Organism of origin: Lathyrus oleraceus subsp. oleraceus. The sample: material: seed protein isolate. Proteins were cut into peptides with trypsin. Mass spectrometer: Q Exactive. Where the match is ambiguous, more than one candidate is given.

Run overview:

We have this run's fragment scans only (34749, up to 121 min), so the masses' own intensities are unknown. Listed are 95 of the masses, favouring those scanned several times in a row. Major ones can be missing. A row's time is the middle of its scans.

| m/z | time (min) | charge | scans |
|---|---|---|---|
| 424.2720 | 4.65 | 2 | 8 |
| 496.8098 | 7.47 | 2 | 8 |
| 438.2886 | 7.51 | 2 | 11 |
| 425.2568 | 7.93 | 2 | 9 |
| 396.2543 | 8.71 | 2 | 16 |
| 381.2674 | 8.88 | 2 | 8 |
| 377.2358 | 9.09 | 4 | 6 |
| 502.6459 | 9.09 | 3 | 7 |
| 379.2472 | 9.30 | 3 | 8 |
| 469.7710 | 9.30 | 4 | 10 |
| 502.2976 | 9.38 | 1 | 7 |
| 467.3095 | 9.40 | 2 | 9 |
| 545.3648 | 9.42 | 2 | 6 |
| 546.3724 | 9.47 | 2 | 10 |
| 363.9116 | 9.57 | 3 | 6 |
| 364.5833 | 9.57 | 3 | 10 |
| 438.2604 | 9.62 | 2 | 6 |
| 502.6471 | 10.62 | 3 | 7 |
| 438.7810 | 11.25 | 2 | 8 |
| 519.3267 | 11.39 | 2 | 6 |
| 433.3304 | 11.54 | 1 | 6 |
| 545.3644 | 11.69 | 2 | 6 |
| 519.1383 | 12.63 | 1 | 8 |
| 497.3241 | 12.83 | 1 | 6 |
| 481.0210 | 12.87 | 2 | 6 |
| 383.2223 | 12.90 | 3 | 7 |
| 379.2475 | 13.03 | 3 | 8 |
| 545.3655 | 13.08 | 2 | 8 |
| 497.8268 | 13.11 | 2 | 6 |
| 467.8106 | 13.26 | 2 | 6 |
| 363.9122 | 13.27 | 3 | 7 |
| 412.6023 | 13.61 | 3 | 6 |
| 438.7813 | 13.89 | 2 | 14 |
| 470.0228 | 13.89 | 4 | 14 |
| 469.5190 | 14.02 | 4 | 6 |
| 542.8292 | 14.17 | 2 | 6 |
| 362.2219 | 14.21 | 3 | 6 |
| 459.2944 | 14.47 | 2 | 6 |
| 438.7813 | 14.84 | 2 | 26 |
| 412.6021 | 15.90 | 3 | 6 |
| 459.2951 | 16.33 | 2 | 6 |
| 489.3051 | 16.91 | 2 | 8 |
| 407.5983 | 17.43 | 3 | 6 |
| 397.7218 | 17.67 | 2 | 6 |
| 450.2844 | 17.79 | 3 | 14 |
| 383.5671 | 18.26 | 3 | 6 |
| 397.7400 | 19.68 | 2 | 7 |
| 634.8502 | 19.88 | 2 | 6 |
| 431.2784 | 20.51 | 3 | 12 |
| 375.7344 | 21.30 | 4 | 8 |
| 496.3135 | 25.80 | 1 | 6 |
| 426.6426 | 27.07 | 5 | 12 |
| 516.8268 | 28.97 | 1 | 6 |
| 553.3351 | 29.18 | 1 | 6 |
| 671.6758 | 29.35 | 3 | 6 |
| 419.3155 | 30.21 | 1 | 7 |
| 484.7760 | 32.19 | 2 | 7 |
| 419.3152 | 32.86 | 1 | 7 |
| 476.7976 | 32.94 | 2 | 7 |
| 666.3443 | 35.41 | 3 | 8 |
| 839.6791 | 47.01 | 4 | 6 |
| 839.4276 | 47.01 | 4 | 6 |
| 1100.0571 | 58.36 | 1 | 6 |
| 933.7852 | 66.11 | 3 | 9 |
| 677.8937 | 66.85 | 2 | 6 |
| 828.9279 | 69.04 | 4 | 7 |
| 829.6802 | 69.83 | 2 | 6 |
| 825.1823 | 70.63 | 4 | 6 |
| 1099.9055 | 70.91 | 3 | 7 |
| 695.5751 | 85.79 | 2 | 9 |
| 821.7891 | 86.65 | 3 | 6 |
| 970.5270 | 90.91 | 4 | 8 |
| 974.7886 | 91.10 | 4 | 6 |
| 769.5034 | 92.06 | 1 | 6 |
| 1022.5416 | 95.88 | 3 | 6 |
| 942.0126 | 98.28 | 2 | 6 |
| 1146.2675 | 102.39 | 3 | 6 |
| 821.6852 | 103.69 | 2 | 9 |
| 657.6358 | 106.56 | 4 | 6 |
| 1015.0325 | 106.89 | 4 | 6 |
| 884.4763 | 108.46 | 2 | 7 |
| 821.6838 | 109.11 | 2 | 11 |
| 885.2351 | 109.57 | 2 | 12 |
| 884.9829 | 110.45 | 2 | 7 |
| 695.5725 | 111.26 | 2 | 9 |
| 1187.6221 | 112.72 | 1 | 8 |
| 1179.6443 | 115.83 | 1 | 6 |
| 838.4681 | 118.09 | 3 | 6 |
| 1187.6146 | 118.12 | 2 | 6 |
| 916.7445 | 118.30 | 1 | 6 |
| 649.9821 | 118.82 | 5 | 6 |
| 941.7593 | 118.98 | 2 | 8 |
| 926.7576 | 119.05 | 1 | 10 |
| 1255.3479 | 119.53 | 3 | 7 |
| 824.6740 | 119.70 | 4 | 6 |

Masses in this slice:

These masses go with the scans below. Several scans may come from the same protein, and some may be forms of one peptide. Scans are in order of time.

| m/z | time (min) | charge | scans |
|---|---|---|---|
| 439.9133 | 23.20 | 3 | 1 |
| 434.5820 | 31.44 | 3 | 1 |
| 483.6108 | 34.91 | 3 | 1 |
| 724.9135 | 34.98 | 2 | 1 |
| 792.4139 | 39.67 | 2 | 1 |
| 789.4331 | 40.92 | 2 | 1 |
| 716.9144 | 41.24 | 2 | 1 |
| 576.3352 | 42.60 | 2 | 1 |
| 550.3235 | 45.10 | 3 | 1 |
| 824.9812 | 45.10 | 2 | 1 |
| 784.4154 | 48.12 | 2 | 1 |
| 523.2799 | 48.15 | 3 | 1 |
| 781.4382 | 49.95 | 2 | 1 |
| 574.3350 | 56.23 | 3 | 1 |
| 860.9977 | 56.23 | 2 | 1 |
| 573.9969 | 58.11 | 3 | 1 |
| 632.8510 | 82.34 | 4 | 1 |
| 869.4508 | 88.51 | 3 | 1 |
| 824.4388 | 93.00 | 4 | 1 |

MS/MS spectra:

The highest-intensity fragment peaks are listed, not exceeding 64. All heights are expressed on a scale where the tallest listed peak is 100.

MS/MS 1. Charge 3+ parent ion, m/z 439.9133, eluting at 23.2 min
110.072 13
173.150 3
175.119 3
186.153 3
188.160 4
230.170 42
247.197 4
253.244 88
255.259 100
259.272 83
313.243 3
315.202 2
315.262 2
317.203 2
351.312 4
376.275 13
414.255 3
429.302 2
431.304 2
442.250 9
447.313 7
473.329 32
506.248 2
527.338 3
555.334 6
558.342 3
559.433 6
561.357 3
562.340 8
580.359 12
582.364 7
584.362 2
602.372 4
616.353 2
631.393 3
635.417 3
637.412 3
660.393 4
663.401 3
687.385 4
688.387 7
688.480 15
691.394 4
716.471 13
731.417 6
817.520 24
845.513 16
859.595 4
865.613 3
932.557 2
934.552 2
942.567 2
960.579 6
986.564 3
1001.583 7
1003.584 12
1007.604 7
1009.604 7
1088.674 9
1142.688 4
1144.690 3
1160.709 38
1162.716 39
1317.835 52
Peak identities: 376.275 (y1+ +K(tmt)) | 447.313 (y2+ +A) | 562.340 (y3+ +D) | 506.248 (b2+ +(tmt)-M(ox)E) | 429.302 (y2-H2O+) | 442.250 (b2-CH4SO+) | 555.334 (b3-CH4SO+) | 110.072 (imm(H)) | 230.170 (tag ion)
Putative peptide: (tmt)-M(ox)ELHDAK(tmt) - 90%

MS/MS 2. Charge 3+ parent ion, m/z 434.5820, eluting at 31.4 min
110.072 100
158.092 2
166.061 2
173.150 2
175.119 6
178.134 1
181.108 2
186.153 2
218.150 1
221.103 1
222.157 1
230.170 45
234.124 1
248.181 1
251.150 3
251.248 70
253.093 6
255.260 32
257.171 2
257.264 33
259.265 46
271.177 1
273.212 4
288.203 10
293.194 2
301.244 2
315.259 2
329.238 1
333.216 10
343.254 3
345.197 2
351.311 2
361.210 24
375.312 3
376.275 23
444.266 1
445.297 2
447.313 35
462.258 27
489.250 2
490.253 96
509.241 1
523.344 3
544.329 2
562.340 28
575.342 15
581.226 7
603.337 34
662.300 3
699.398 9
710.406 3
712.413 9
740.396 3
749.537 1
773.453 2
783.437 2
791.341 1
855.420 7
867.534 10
Compared with scan 1, this peptide measures about 15.99 Da lighter. Recurring here: that scan's y1+, y2+ and y3+. Shifted by that mass: scan 1's b2+ to 490.253.
Peak identities: 376.275 (y1+ +K(tmt)) | 447.313 (y2+ +A) | 562.340 (y3+ +D) | 699.398 (y4+ +H) | 361.210 (b1+ +(tmt)-M) | 490.253 (b2+ +E) | 603.337 (b3+ +L) | 740.396 (b4+ +H) | 855.420 (b5+ +D) | 544.329 (y3-H2O+) | 333.216 (a1+) | 462.258 (a2+) | 575.342 (a3+) | 251.150 (LH internal) | 253.093 (HD internal) | 110.072 (imm(H)) | 230.170 (tag ion)
Putative peptide: (tmt)-MELHDAK(tmt) - 99%

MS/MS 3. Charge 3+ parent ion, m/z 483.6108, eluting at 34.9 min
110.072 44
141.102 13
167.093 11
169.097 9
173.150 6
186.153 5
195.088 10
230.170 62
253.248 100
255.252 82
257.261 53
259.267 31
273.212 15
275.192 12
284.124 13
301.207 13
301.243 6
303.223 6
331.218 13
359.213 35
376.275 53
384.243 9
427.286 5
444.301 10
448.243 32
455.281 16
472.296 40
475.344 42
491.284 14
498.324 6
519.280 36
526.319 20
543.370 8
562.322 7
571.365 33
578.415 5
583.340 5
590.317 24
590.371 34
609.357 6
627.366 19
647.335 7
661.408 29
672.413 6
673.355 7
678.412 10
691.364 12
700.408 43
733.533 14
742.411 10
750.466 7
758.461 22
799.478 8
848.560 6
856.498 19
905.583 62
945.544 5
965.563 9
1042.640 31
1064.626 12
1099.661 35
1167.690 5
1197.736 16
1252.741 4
Peak identities: 376.275 (y1+ +K(tmt)) | 475.344 (y2+ +V) | 590.371 (y3+ +D) | 661.408 (y4+ +A) | 758.461 (y5+ +P) | 301.207 (b1+ +(tmt)-A) | 448.243 (b2+ +M(ox)) | 519.280 (b3+ +A) | 590.317 (b4+ +A) | 691.364 (b5+ +T) | 384.243 (b2-CH4SO+) | 455.281 (b3-CH4SO+) | 526.319 (b4-CH4SO+) | 627.366 (b5-CH4SO+) | 673.355 (b5-H2O+) | 273.212 (a1+) | 491.284 (a3+) | 562.322 (a4+) | 284.124 (PAD internal) | 230.170 (tag ion)
Putative peptide: (tmt)-AM(ox)AATPADVK(tmt) - 99%

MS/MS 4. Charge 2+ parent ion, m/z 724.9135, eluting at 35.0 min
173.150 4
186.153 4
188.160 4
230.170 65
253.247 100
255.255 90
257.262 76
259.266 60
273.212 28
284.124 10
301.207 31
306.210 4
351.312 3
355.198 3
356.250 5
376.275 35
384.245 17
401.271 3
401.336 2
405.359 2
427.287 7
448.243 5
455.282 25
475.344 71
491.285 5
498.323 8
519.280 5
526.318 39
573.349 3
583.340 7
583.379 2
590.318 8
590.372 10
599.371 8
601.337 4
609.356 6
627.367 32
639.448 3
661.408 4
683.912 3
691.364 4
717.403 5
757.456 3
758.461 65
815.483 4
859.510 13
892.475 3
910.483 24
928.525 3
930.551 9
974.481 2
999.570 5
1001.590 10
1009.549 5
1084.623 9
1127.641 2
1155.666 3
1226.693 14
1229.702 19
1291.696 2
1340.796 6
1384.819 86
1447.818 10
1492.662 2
Same neutral mass as scan 3, in a different charge state and at about the same time. The peaks in common include that scan's b3+, b4+, b5+, y1+, y2+, y3+, y4+ and y5+.
Peak identities: 376.275 (y1+ +K(tmt)) | 475.344 (y2+ +V) | 590.372 (y3+ +D) | 661.408 (y4+ +A) | 758.461 (y5+ +P) | 859.510 (y6+ +T) | 930.551 (y7+ +A) | 1001.590 (y8+ +A) | 301.207 (b1+ +(tmt)-A) | 448.243 (b2+ +M(ox)) | 519.280 (b3+ +A) | 590.318 (b4+ +A) | 691.364 (b5+ +T) | 974.481 (b8+ +PAD) | 573.349 (y3-NH3+) | 1084.623 (y9-CH4SO+) | 384.245 (b2-CH4SO+) | 455.282 (b3-CH4SO+) | 526.318 (b4-CH4SO+) | 627.367 (b5-CH4SO+) | 910.483 (b8-CH4SO+) | 1009.549 (b9-CH4SO+) | 273.212 (a1+) | 491.285 (a3+) | 284.124 (PAD internal) | 230.170 (tag ion)
Putative peptide: (tmt)-AM(ox)AATPADVK(tmt) - 99%

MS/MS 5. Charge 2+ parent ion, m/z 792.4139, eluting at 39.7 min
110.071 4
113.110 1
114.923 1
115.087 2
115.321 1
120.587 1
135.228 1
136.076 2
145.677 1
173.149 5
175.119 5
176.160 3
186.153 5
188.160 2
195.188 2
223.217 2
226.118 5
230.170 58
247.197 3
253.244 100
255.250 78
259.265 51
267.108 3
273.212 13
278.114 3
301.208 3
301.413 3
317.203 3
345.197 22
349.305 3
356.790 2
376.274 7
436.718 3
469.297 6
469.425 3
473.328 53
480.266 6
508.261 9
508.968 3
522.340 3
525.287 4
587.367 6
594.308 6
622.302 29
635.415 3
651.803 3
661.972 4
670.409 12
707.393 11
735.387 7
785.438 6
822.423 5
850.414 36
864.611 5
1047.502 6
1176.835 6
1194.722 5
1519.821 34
Peak identities: 376.274 (y1+ +K(tmt)) | 473.328 (y2+ +P) | 587.367 (y3+ +N) | 345.197 (b1+ +(tmt)-D) | 508.261 (b2+ +Y) | 622.302 (b3+ +N) | 735.387 (b4+ +I) | 850.414 (b5+ +D) | 670.409 (y4-CH4SO+) | 785.438 (y5-CH4SO+) | 317.203 (a1+) | 480.266 (a2+) | 594.308 (a3+) | 707.393 (a4+) | 822.423 (a5+) | 136.076 (imm(Y)) | 230.170 (tag ion)
Putative peptide: (tmt)-DYNIDM(ox)NPK(tmt) - 99%

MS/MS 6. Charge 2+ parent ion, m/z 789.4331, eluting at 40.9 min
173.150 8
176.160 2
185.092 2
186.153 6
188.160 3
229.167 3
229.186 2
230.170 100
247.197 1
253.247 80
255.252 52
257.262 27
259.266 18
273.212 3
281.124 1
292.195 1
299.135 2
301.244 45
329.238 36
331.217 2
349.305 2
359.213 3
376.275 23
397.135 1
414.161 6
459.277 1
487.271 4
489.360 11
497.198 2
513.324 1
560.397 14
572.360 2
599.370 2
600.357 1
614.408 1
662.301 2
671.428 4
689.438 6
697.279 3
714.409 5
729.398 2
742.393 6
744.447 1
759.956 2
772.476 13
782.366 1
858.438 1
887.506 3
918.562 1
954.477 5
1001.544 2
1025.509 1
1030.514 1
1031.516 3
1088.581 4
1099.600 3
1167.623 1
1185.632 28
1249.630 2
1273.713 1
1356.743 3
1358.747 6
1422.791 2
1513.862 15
Peak identities: 376.275 (y1+ +K(tmt)) | 489.360 (y2+ +L) | 560.397 (y3+ +A) | 689.438 (y4+ +E) | 1249.630 (y9+) | 329.238 (b1+ +(tmt)-V) | 513.324 (b3+ +PS) | 742.393 (b5+ +ND) | 671.428 (y4-H2O+) | 772.476 (y5-CH4SO+) | 887.506 (y6-CH4SO+) | 1001.544 (y7-CH4SO+) | 1088.581 (y8-CH4SO+) | 1185.632 (y9-CH4SO+) | 954.477 (b7-CH4SO+) | 1025.509 (b8-CH4SO+) | 301.244 (a1+) | 281.124 (PSN-H2O internal) | 299.135 (PSN internal) | 414.161 (PSND internal) | 230.170 (tag ion)
Putative peptide: (tmt)-VPSNDM(ox)EALK(tmt) - 99%

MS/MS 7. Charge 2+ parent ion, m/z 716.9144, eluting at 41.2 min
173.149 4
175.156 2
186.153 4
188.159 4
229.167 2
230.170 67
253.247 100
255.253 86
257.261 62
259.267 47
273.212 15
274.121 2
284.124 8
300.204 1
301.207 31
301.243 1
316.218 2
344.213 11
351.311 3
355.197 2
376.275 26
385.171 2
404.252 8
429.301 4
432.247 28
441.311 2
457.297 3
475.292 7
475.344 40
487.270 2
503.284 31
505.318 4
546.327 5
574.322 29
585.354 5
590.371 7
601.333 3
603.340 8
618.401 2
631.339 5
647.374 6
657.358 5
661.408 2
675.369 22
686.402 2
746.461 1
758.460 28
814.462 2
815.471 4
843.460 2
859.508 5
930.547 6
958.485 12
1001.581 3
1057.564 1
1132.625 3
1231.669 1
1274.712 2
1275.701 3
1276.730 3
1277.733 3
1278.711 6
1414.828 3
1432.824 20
Compared with scan 3, this peptide measures about 16.00 Da lighter. The peaks in common include that scan's b1+, y1+, y2+, y3+, y4+ and y5+. Moved by the same mass: that scan's b2+ to 432.247, b3+ to 503.284, b4+ to 574.322, b5+ to 675.369.
Peak identities: 376.275 (y1+ +K(tmt)) | 475.344 (y2+ +V) | 590.371 (y3+ +D) | 661.408 (y4+ +A) | 758.460 (y5+ +P) | 859.508 (y6+ +T) | 930.547 (y7+ +A) | 1001.581 (y8+ +A) | 1132.625 (y9+ +M) | 301.207 (b1+ +(tmt)-A) | 432.247 (b2+ +M) | 503.284 (b3+ +A) | 574.322 (b4+ +A) | 675.369 (b5+ +T) | 843.460 (b7+ +PA) | 958.485 (b8+ +D) | 1057.564 (b9+ +V) | 657.358 (b5-H2O+) | 273.212 (a1+) | 404.252 (a2+) | 475.292 (a3+) | 546.327 (a4+) | 647.374 (a5+) | 1432.824 (p+) | 274.121 (MAA internal) | 284.124 (PAD internal) | 385.171 (TPAD internal) | 230.170 (tag ion)
Putative peptide: (tmt)-AMAATPADVK(tmt) - 99%

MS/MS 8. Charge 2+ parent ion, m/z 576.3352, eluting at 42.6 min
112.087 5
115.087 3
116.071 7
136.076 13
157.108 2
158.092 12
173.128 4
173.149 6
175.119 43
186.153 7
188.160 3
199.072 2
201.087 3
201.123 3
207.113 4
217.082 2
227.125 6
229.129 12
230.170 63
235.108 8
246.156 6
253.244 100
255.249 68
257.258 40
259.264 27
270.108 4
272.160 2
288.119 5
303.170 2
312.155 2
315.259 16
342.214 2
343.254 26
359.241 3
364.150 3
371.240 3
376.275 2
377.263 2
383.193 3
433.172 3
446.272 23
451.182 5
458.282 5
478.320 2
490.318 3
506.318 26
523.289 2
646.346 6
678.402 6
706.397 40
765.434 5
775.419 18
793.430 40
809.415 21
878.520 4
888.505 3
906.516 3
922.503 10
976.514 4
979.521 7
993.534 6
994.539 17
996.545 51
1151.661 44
Peak identities: 175.119 (y1+ +R) | 246.156 (y2+ +A) | 359.241 (y3+ +L) | 446.272 (y4+ +S) | 646.346 (y6+ +AE) | 809.415 (y7+ +Y) | 343.254 (b1+ +(tmt)-L) | 506.318 (b2+ +Y) | 706.397 (b4+ +AE) | 793.430 (b5+ +S) | 906.516 (b6+ +L) | 157.108 (y1-H2O+) | 158.092 (y1-NH3+) | 229.129 (y2-NH3+) | 342.214 (y3-NH3+) | 775.419 (b5-H2O+) | 888.505 (b6-H2O+) | 315.259 (a1+) | 478.320 (a2+) | 678.402 (a4+) | 765.434 (a5+) | 878.520 (a6+) | 1151.661 (p+) | 270.108 (AES-H2O internal) | 272.160 (SLA internal) | 288.119 (AES internal) | 364.150 (YAE internal) | 451.182 (YAES internal) | 112.087 (imm(R-NH3)) | 136.076 (imm(Y)) | 230.170 (tag ion)
Putative peptide: (tmt)-LYAESLAR - 99%

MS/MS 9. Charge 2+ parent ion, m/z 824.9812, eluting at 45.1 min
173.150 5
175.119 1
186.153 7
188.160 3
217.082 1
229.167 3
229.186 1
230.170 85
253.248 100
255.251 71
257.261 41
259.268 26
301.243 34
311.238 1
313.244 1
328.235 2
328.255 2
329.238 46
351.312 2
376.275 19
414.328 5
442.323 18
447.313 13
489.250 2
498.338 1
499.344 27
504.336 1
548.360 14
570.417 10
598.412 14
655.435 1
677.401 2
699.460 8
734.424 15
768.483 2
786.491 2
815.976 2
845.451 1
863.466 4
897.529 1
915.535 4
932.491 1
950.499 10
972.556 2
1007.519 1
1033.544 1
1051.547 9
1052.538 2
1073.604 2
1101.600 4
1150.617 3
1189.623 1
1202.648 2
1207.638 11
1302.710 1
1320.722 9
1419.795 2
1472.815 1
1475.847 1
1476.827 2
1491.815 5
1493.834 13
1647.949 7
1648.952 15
Peak identities: 376.275 (y1+ +K(tmt)) | 447.313 (y2+ +A) | 548.360 (y3+ +T) | 677.401 (y4+ +E) | 734.424 (y5+ +G) | 863.466 (y6+ +E) | 950.499 (y7+ +S) | 1051.547 (y8+ +T) | 1150.617 (y9+ +V) | 1207.638 (y10+ +G) | 1320.722 (y11+ +I) | 329.238 (b1+ +(tmt)-V) | 442.323 (b2+ +I) | 499.344 (b3+ +G) | 598.412 (b4+ +V) | 699.460 (b5+ +T) | 786.491 (b6+ +S) | 915.535 (b7+ +E) | 972.556 (b8+ +G) | 1101.600 (b9+ +E) | 1202.648 (b10+ +T) | 845.451 (y6-H2O+) | 932.491 (y7-H2O+) | 1033.544 (y8-H2O+) | 1189.623 (y10-H2O+) | 1302.710 (y11-H2O+) | 768.483 (b6-H2O+) | 897.529 (b7-H2O+) | 301.243 (a1+) | 414.328 (a2+) | 570.417 (a4+) | 1073.604 (a9+) | 815.976 (p-H2O++) | 1648.952 (p+) | 217.082 (SE internal) | 230.170 (tag ion)
Putative peptide: (tmt)-VIGVTSEGETAK(tmt) - 99%

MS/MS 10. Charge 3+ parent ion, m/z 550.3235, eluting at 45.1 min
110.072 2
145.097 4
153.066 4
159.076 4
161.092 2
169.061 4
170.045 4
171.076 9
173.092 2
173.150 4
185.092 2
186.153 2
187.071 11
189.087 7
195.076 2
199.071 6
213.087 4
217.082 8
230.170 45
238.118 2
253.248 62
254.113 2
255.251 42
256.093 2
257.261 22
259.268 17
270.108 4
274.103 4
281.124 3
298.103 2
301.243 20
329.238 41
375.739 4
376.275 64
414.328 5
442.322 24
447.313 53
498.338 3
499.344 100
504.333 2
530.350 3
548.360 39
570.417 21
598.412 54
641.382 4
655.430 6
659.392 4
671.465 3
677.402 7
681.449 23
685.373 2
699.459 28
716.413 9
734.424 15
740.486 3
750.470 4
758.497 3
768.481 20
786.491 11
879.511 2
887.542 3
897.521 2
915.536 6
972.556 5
Same neutral mass as scan 9, in a different charge state and at about the same time. Shared peaks include that scan's b6+, b7+, b8+, y1+, y2+, y3+, y4+ and y5+.
Peak identities: 376.275 (y1+ +K(tmt)) | 447.313 (y2+ +A) | 548.360 (y3+ +T) | 677.402 (y4+ +E) | 734.424 (y5+ +G) | 329.238 (b1+ +(tmt)-V) | 442.322 (b2+ +I) | 499.344 (b3+ +G) | 598.412 (b4+ +V) | 699.459 (b5+ +T) | 786.491 (b6+ +S) | 915.536 (b7+ +E) | 972.556 (b8+ +G) | 530.350 (y3-H2O+) | 659.392 (y4-H2O+) | 716.413 (y5-H2O+) | 681.449 (b5-H2O+) | 768.481 (b6-H2O+) | 897.521 (b7-H2O+) | 301.243 (a1+) | 414.328 (a2+) | 570.417 (a4+) | 671.465 (a5+) | 758.497 (a6+) | 887.542 (a7+) | 145.097 (TA-CO internal) | 159.076 (EG-CO internal) | 161.092 (TS-CO internal) | 169.061 (EG-H2O internal) | 171.076 (TS-H2O internal) | 173.092 (TA internal) | 187.071 (EG internal) | 189.087 (TS internal) | 199.071 (SE-H2O internal) | 217.082 (SE internal) | 256.093 (SEG-H2O internal) | 274.103 (SEG internal) | 230.170 (tag ion)
Putative peptide: (tmt)-VIGVTSEGETAK(tmt) - 99%

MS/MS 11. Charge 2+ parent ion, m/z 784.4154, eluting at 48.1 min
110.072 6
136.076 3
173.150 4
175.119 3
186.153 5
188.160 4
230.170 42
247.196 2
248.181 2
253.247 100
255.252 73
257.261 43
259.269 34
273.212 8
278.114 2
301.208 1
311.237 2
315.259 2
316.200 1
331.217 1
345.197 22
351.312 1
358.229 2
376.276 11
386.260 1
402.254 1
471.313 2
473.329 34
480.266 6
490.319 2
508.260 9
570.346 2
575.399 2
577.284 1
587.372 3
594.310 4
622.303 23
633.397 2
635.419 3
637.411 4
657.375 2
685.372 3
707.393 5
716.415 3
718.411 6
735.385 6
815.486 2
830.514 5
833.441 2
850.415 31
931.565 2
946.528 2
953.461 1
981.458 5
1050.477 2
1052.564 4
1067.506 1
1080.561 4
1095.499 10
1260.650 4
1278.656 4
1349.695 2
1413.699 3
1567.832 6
Compared with scan 5, the neutral mass is about 16.00 Da lighter. Shared peaks include that scan's b1+, b2+, b3+, b4+, b5+, y1+, y2+ and y3+.
Peak identities: 376.276 (y1+ +K(tmt)) | 473.329 (y2+ +P) | 587.372 (y3+ +N) | 718.411 (y4+ +M) | 833.441 (y5+ +D) | 946.528 (y6+ +I) | 345.197 (b1+ +(tmt)-D) | 508.260 (b2+ +Y) | 622.303 (b3+ +N) | 735.385 (b4+ +I) | 850.415 (b5+ +D) | 981.458 (b6+ +M) | 1095.499 (b7+ +N) | 570.346 (y3-NH3+) | 480.266 (a2+) | 594.310 (a3+) | 707.393 (a4+) | 953.461 (a6+) | 1067.506 (a7+) | 136.076 (imm(Y)) | 230.170 (tag ion)
Putative peptide: (tmt)-DYNIDMNPK(tmt) - 99%

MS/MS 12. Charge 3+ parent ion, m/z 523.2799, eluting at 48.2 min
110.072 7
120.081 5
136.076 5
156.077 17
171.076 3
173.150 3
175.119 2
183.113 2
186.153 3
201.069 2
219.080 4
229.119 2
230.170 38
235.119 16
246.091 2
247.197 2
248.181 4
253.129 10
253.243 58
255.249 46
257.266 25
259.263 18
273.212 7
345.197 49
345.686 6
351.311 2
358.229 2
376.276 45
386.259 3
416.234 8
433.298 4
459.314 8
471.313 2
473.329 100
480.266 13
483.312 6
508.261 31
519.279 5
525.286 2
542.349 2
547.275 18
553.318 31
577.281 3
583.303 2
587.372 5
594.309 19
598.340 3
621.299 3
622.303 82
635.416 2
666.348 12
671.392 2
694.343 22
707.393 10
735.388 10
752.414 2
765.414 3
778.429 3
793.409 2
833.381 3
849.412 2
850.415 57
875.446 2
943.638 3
Same neutral mass as scan 11, at another charge and at about the same time. Shared peaks include scan 11's b1+, b2+, b3+, b4+, b5+, y1+, y2+ and y3+.
Peak identities: 376.276 (y1+ +K(tmt)) | 473.329 (y2+ +P) | 587.372 (y3+ +N) | 345.197 (b1+ +(tmt)-D) | 508.261 (b2+ +Y) | 622.303 (b3+ +N) | 735.388 (b4+ +I) | 850.415 (b5+ +D) | 833.381 (b5-NH3+) | 480.266 (a2+) | 594.309 (a3+) | 707.393 (a4+) | 229.119 (ID internal) | 246.091 (MN internal) | 136.076 (imm(Y)) | 230.170 (tag ion)
Putative peptide: (tmt)-DYNIDMNPK(tmt) - 99%

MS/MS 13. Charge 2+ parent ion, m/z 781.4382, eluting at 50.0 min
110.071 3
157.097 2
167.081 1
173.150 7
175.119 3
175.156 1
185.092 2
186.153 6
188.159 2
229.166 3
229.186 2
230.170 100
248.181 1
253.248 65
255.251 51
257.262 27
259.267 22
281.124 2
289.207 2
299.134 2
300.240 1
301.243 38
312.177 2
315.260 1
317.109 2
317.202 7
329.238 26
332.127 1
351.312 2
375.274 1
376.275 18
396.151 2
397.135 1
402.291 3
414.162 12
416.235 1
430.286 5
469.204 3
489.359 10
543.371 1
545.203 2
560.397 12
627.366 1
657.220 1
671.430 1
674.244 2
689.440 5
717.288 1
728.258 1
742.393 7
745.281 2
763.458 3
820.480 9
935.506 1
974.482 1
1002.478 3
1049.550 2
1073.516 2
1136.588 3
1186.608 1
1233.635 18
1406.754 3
Against scan 6, this peptide measures about 15.99 Da lighter. The peaks in common include scan 6's b1+, b5+, y1+, y2+, y3+ and y4+. Shifted by that mass: scan 6's y9+ to 1233.635.
Peak identities: 376.275 (y1+ +K(tmt)) | 489.359 (y2+ +L) | 560.397 (y3+ +A) | 689.440 (y4+ +E) | 820.480 (y5+ +M) | 935.506 (y6+ +D) | 1049.550 (y7+ +N) | 1136.588 (y8+ +S) | 1233.635 (y9+ +P) | 329.238 (b1+ +(tmt)-V) | 627.366 (b4+ +PSN) | 742.393 (b5+ +D) | 1002.478 (b7+ +ME) | 1073.516 (b8+ +A) | 1186.608 (b9+ +L) | 543.371 (y3-NH3+) | 671.430 (y4-H2O+) | 301.243 (a1+) | 974.482 (a7+) | 281.124 (PSN-H2O internal) | 299.134 (PSN internal) | 317.109 (SND internal) | 332.127 (MEA internal) | 414.162 (PSND internal) | 545.203 (PSNDM internal) | 674.244 (PSNDME internal) | 230.170 (tag ion)
Putative peptide: (tmt)-VPSNDMEALK(tmt) - 99%

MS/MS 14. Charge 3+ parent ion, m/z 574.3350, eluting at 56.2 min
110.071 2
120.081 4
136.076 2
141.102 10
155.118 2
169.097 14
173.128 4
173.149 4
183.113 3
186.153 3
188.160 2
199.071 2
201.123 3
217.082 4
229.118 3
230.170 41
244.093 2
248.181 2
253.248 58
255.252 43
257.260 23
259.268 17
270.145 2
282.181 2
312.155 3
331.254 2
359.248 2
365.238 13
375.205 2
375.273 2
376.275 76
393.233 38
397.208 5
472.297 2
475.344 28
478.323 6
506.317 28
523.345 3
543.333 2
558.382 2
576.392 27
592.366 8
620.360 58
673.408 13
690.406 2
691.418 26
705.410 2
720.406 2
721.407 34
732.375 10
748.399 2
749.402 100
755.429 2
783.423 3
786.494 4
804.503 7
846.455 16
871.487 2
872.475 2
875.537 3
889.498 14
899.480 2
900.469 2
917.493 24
Peak identities: 376.275 (y1+ +K(tmt)) | 475.344 (y2+ +V) | 576.392 (y3+ +T) | 691.418 (y4+ +D) | 804.503 (y5+ +L) | 875.537 (y6+ +A) | 393.233 (b1+ +(tmt)-Y) | 506.317 (b2+ +L) | 620.360 (b3+ +N) | 749.402 (b4+ +E) | 846.455 (b5+ +P) | 917.493 (b6+ +A) | 359.248 (y1-NH3+) | 558.382 (y3-H2O+) | 673.408 (y4-H2O+) | 786.494 (y5-H2O+) | 732.375 (b4-NH3+) | 899.480 (b6-H2O+) | 900.469 (b6-NH3+) | 365.238 (a1+) | 478.323 (a2+) | 592.366 (a3+) | 721.407 (a4+) | 889.498 (a6+) | 141.102 (PA-CO internal) | 169.097 (PA internal) | 173.128 (TV-CO internal) | 183.113 (TV-H2O internal) | 199.071 (DT-H2O internal) | 201.123 (TV internal) | 217.082 (DT internal) | 229.118 (LD internal) | 244.093 (NE internal) | 282.181 (PAL internal) | 397.208 (PALD internal) | 136.076 (imm(Y)) | 230.170 (tag ion)
Putative peptide: (tmt)-YLNEPALDTVK(tmt) - 99%

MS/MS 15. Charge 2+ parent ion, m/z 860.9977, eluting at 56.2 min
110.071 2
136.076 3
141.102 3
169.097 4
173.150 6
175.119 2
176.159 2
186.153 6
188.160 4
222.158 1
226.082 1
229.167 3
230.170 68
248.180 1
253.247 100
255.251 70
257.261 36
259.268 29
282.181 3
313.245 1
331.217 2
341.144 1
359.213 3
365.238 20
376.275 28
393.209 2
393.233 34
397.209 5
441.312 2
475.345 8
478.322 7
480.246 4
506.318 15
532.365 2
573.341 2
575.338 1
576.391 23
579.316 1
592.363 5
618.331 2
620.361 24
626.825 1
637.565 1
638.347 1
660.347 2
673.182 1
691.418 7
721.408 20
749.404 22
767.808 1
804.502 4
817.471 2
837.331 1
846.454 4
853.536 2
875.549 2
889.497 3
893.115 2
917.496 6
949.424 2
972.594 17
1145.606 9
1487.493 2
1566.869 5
Same neutral mass as scan 14, in a different charge state and at about the same time. Recurring here: that scan's b5+, b6+, y1+, y2+, y3+, y4+, y5+ and y6+.
Peak identities: 376.275 (y1+ +K(tmt)) | 475.345 (y2+ +V) | 576.391 (y3+ +T) | 691.418 (y4+ +D) | 804.502 (y5+ +L) | 875.549 (y6+ +A) | 972.594 (y7+ +P) | 393.233 (b1+ +(tmt)-Y) | 506.318 (b2+ +L) | 620.361 (b3+ +N) | 749.404 (b4+ +E) | 846.454 (b5+ +P) | 917.496 (b6+ +A) | 1145.606 (b8+ +LD) | 365.238 (a1+) | 478.322 (a2+) | 592.363 (a3+) | 721.408 (a4+) | 889.497 (a6+) | 282.181 (PAL internal) | 341.144 (NEP internal) | 397.209 (PALD internal) | 136.076 (imm(Y)) | 230.170 (tag ion)
Putative peptide: (tmt)-YLNEPALDTVK(tmt) - 99%

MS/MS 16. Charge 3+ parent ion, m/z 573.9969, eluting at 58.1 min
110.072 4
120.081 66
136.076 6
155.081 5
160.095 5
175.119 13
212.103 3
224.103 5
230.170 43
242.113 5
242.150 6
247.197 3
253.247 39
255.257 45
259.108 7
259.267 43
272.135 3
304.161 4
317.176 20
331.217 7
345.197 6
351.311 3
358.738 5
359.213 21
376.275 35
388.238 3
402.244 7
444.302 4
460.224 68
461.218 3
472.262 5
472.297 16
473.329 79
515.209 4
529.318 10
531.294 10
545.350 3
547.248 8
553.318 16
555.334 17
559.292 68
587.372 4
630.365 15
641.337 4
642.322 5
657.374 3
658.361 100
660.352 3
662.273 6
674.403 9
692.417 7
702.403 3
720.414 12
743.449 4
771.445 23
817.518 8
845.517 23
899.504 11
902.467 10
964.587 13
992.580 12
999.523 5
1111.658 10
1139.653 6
Peak identities: 376.275 (y1+ +K(tmt)) | 473.329 (y2+ +P) | 587.372 (y3+ +N) | 674.403 (y4+ +S) | 345.197 (b1+ +(tmt)-D) | 460.224 (b2+ +D) | 559.292 (b3+ +V) | 658.361 (b4+ +V) | 771.445 (b5+ +I) | 899.504 (b6+ +Q) | 657.374 (y4-NH3+) | 531.294 (a3+) | 630.365 (a4+) | 743.449 (a5+) | 212.103 (NP internal) | 242.150 (IQ internal) | 120.081 (imm(F)) | 230.170 (tag ion)
Putative peptide: (tmt)-DDVVIQFSNPK(tmt) - 99%

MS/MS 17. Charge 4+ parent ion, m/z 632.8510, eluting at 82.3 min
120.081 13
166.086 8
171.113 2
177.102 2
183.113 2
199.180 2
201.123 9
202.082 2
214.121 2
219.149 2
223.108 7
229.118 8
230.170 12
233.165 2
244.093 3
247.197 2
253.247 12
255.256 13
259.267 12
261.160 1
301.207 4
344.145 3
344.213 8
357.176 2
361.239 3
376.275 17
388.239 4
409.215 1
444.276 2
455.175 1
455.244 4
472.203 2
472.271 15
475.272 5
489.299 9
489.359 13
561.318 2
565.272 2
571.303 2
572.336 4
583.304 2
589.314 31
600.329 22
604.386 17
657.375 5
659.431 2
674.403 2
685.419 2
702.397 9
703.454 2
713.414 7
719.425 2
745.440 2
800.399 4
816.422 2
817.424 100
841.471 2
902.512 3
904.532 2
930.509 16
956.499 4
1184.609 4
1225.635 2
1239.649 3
Peak identities: 376.275 (y1+ +K[+229.1629]) | 344.213 (b1+ +[+229.1629]-N) | 589.314 (b4+ +SGT) | 702.397 (b5+ +L) | 817.424 (b6+ +D) | 571.303 (b4-H2O+) | 800.399 (b6-NH3+) | 561.318 (a4+) | 674.403 (a5+) | 201.123 (LD-CO internal) | 229.118 (LD internal) | 233.165 (LF-CO internal) | 261.160 (LF internal) | 357.176 (DLQ internal) | 120.081 (imm(F)) | 230.170 (tag ion)
Putative peptide: [+229.1629]-NSGTLDGC[+45.9877]K[+229.1629]LFGVDLQK[+229.1629] - 90%

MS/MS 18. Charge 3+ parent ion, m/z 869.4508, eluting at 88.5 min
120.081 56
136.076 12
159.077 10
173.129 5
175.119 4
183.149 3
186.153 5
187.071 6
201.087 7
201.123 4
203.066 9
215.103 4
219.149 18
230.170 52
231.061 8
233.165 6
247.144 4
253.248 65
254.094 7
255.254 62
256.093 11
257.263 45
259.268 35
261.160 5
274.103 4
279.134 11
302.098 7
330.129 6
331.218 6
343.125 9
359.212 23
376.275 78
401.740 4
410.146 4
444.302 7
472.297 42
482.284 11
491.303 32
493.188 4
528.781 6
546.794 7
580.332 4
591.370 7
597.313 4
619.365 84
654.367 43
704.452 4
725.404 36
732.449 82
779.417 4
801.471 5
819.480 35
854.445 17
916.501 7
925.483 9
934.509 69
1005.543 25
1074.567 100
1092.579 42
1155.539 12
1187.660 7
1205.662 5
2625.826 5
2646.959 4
Peak identities: 376.275 (y1+ +K(tmt)) | 491.303 (y2+ +D) | 654.367 (y3+ +Y) | 725.404 (y4+ +A) | 854.445 (y5+ +E) | 925.483 (y6+ +A) | 1155.539 (y8+ +DD) | 359.212 (b1+ +(tmt)-E) | 472.297 (b2+ +L) | 619.365 (b3+ +F) | 732.449 (b4+ +L) | 819.480 (b5+ +S) | 934.509 (b6+ +D) | 1005.543 (b7+ +A) | 1092.579 (b8+ +S) | 1205.662 (b9+ +L) | 801.471 (b5-H2O+) | 916.501 (b6-H2O+) | 1074.567 (b8-H2O+) | 1187.660 (b9-H2O+) | 331.218 (a1+) | 444.302 (a2+) | 591.370 (a3+) | 704.452 (a4+) | 159.077 (AS internal) | 173.129 (LS-CO internal) | 187.071 (DA internal) | 201.087 (AE internal) | 201.123 (LS internal) | 203.066 (SD internal) | 215.103 (VD internal) | 219.149 (FV-CO internal) | 231.061 (DD internal) | 233.165 (LF-CO internal) | 247.144 (FV internal) | 256.093 (SDA-H2O internal) | 261.160 (LF internal) | 274.103 (SDA internal) | 302.098 (DDA internal) | 330.129 (VDD internal) | 120.081 (imm(F)) | 136.076 (imm(Y)) | 230.170 (tag ion)
Putative peptide: (tmt)-ELFLSDASLFVDDAEAYDK(tmt) - 99%

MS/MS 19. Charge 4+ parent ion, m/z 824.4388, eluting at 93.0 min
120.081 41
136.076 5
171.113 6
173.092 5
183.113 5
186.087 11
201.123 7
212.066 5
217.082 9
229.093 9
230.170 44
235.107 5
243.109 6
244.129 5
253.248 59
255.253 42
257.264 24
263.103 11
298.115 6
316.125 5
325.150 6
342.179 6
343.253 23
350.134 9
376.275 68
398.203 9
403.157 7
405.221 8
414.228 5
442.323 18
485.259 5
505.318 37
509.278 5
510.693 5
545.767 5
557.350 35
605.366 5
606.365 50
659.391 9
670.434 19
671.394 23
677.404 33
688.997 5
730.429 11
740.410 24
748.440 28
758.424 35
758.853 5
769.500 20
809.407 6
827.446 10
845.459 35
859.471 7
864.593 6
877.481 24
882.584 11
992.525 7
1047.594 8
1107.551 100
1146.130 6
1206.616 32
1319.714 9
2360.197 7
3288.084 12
Peak identities: 376.275 (y1+ +K(tmt)) | 505.318 (y2+ +E) | 606.365 (y3+ +T) | 677.404 (y4+ +A) | 748.440 (y5+ +A) | 877.481 (y6+ +E) | 1047.594 (y8+ +GI) | 343.253 (b1+ +(tmt)-L) | 442.323 (b2+ +V) | 557.350 (b3+ +D) | 671.394 (b4+ +N) | 758.424 (b5+ +S) | 845.459 (b6+ +S) | 992.525 (b7+ +F) | 1107.551 (b8+ +D) | 1206.616 (b9+ +V) | 1319.714 (b10+ +L) | 659.391 (y4-H2O+) | 730.429 (y5-H2O+) | 859.471 (y6-H2O+) | 740.410 (b5-H2O+) | 827.446 (b6-H2O+) | 171.113 (GI internal) | 173.092 (AT internal) | 183.113 (SL-H2O internal) | 186.087 (NA internal) | 201.123 (SL internal) | 217.082 (SE internal) | 229.093 (NN internal) | 235.107 (SF internal) | 243.109 (NAG internal) | 244.129 (AAT internal) | 263.103 (FD internal) | 298.115 (NNS-H2O internal) | 316.125 (NNS internal) | 342.179 (LNN internal) | 350.134 (SFD internal) | 120.081 (imm(F)) | 230.170 (tag ion)
Putative peptide: (tmt)-LVDNSSFDVLNNSLSEVNAGIEAATEK(tmt) - 90%

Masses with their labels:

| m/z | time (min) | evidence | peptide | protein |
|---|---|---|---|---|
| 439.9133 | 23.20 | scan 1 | (tmt)-M(ox)ELHDAK(tmt) | Seed maturation protein (A0A9D5ASK2) |
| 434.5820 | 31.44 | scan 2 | (tmt)-MELHDAK(tmt) | Seed maturation protein (A0A9D5ASK2) |
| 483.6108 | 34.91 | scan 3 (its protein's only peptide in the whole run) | (tmt)-AM(ox)AATPADVK(tmt) | HSP17.7 (rests on one peptide) |
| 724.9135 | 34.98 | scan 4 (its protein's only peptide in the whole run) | (tmt)-AM(ox)AATPADVK(tmt) | HSP17.7 (rests on one peptide) |
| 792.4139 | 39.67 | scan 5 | (tmt)-DYNIDM(ox)NPK(tmt) | Guanosine nucleotide diphosphate dissociation inhibitor (A0A9D4VKR1) |
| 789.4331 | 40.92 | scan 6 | (tmt)-VPSNDM(ox)EALK(tmt) | Guanosine nucleotide diphosphate dissociation inhibitor (A0A9D4VKR1) |
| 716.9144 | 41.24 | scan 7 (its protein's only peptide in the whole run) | (tmt)-AMAATPADVK(tmt) | HSP17.7 (rests on one peptide) |
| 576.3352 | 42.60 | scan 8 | (tmt)-LYAESLAR | Guanosine nucleotide diphosphate dissociation inhibitor (A0A9D4VKR1) |
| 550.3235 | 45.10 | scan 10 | (tmt)-VIGVTSEGETAK(tmt) | Guanosine nucleotide diphosphate dissociation inhibitor (A0A9D4VKR1) |
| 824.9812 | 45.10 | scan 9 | (tmt)-VIGVTSEGETAK(tmt) | Guanosine nucleotide diphosphate dissociation inhibitor (A0A9D4VKR1) |
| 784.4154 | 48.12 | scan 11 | (tmt)-DYNIDMNPK(tmt) | Guanosine nucleotide diphosphate dissociation inhibitor (A0A9D4VKR1) |
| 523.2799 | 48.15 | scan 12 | (tmt)-DYNIDMNPK(tmt) | Guanosine nucleotide diphosphate dissociation inhibitor (A0A9D4VKR1) |
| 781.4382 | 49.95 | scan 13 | (tmt)-VPSNDMEALK(tmt) | Guanosine nucleotide diphosphate dissociation inhibitor (A0A9D4VKR1) |
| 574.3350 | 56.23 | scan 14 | (tmt)-YLNEPALDTVK(tmt) | Guanosine nucleotide diphosphate dissociation inhibitor (A0A9D4VKR1) |
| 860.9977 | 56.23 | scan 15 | (tmt)-YLNEPALDTVK(tmt) | Guanosine nucleotide diphosphate dissociation inhibitor (A0A9D4VKR1) |
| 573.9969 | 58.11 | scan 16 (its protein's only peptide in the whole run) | (tmt)-DDVVIQFSNPK(tmt) | Nascent polypeptide-associated complex subunit beta (A0A9D4ZXR2) (rests on one peptide) |
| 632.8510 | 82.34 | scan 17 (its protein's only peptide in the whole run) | [+229.1629]-NSGTLDGC[+45.9877]K[+229.1629]LFGVDLQK[+229.1629] | Uncharacterized protein (A0A9D4VJ40) (rests on one peptide) |
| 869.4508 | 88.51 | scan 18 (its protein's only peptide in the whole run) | (tmt)-ELFLSDASLFVDDAEAYDK(tmt) | C3H1-type domain-containing protein (A0A9D5A4U1) (rests on one peptide) |
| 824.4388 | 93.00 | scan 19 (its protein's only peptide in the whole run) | (tmt)-LVDNSSFDVLNNSLSEVNAGIEAATEK(tmt) | Ubiquitin carboxyl-terminal hydrolase (A0A9D4W5S2) (rests on one peptide) |

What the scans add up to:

- Scans 5, 6, 8, 9, 10, 11, 12, 13, 14 and 15: 5 peptides of Guanosine nucleotide diphosphate dissociation inhibitor (KIW84_071644, A0A9D4VKR1). These scans cover residues 70-78, 118-127, 196-206, 210-217 and 266-277 of its 444 residues.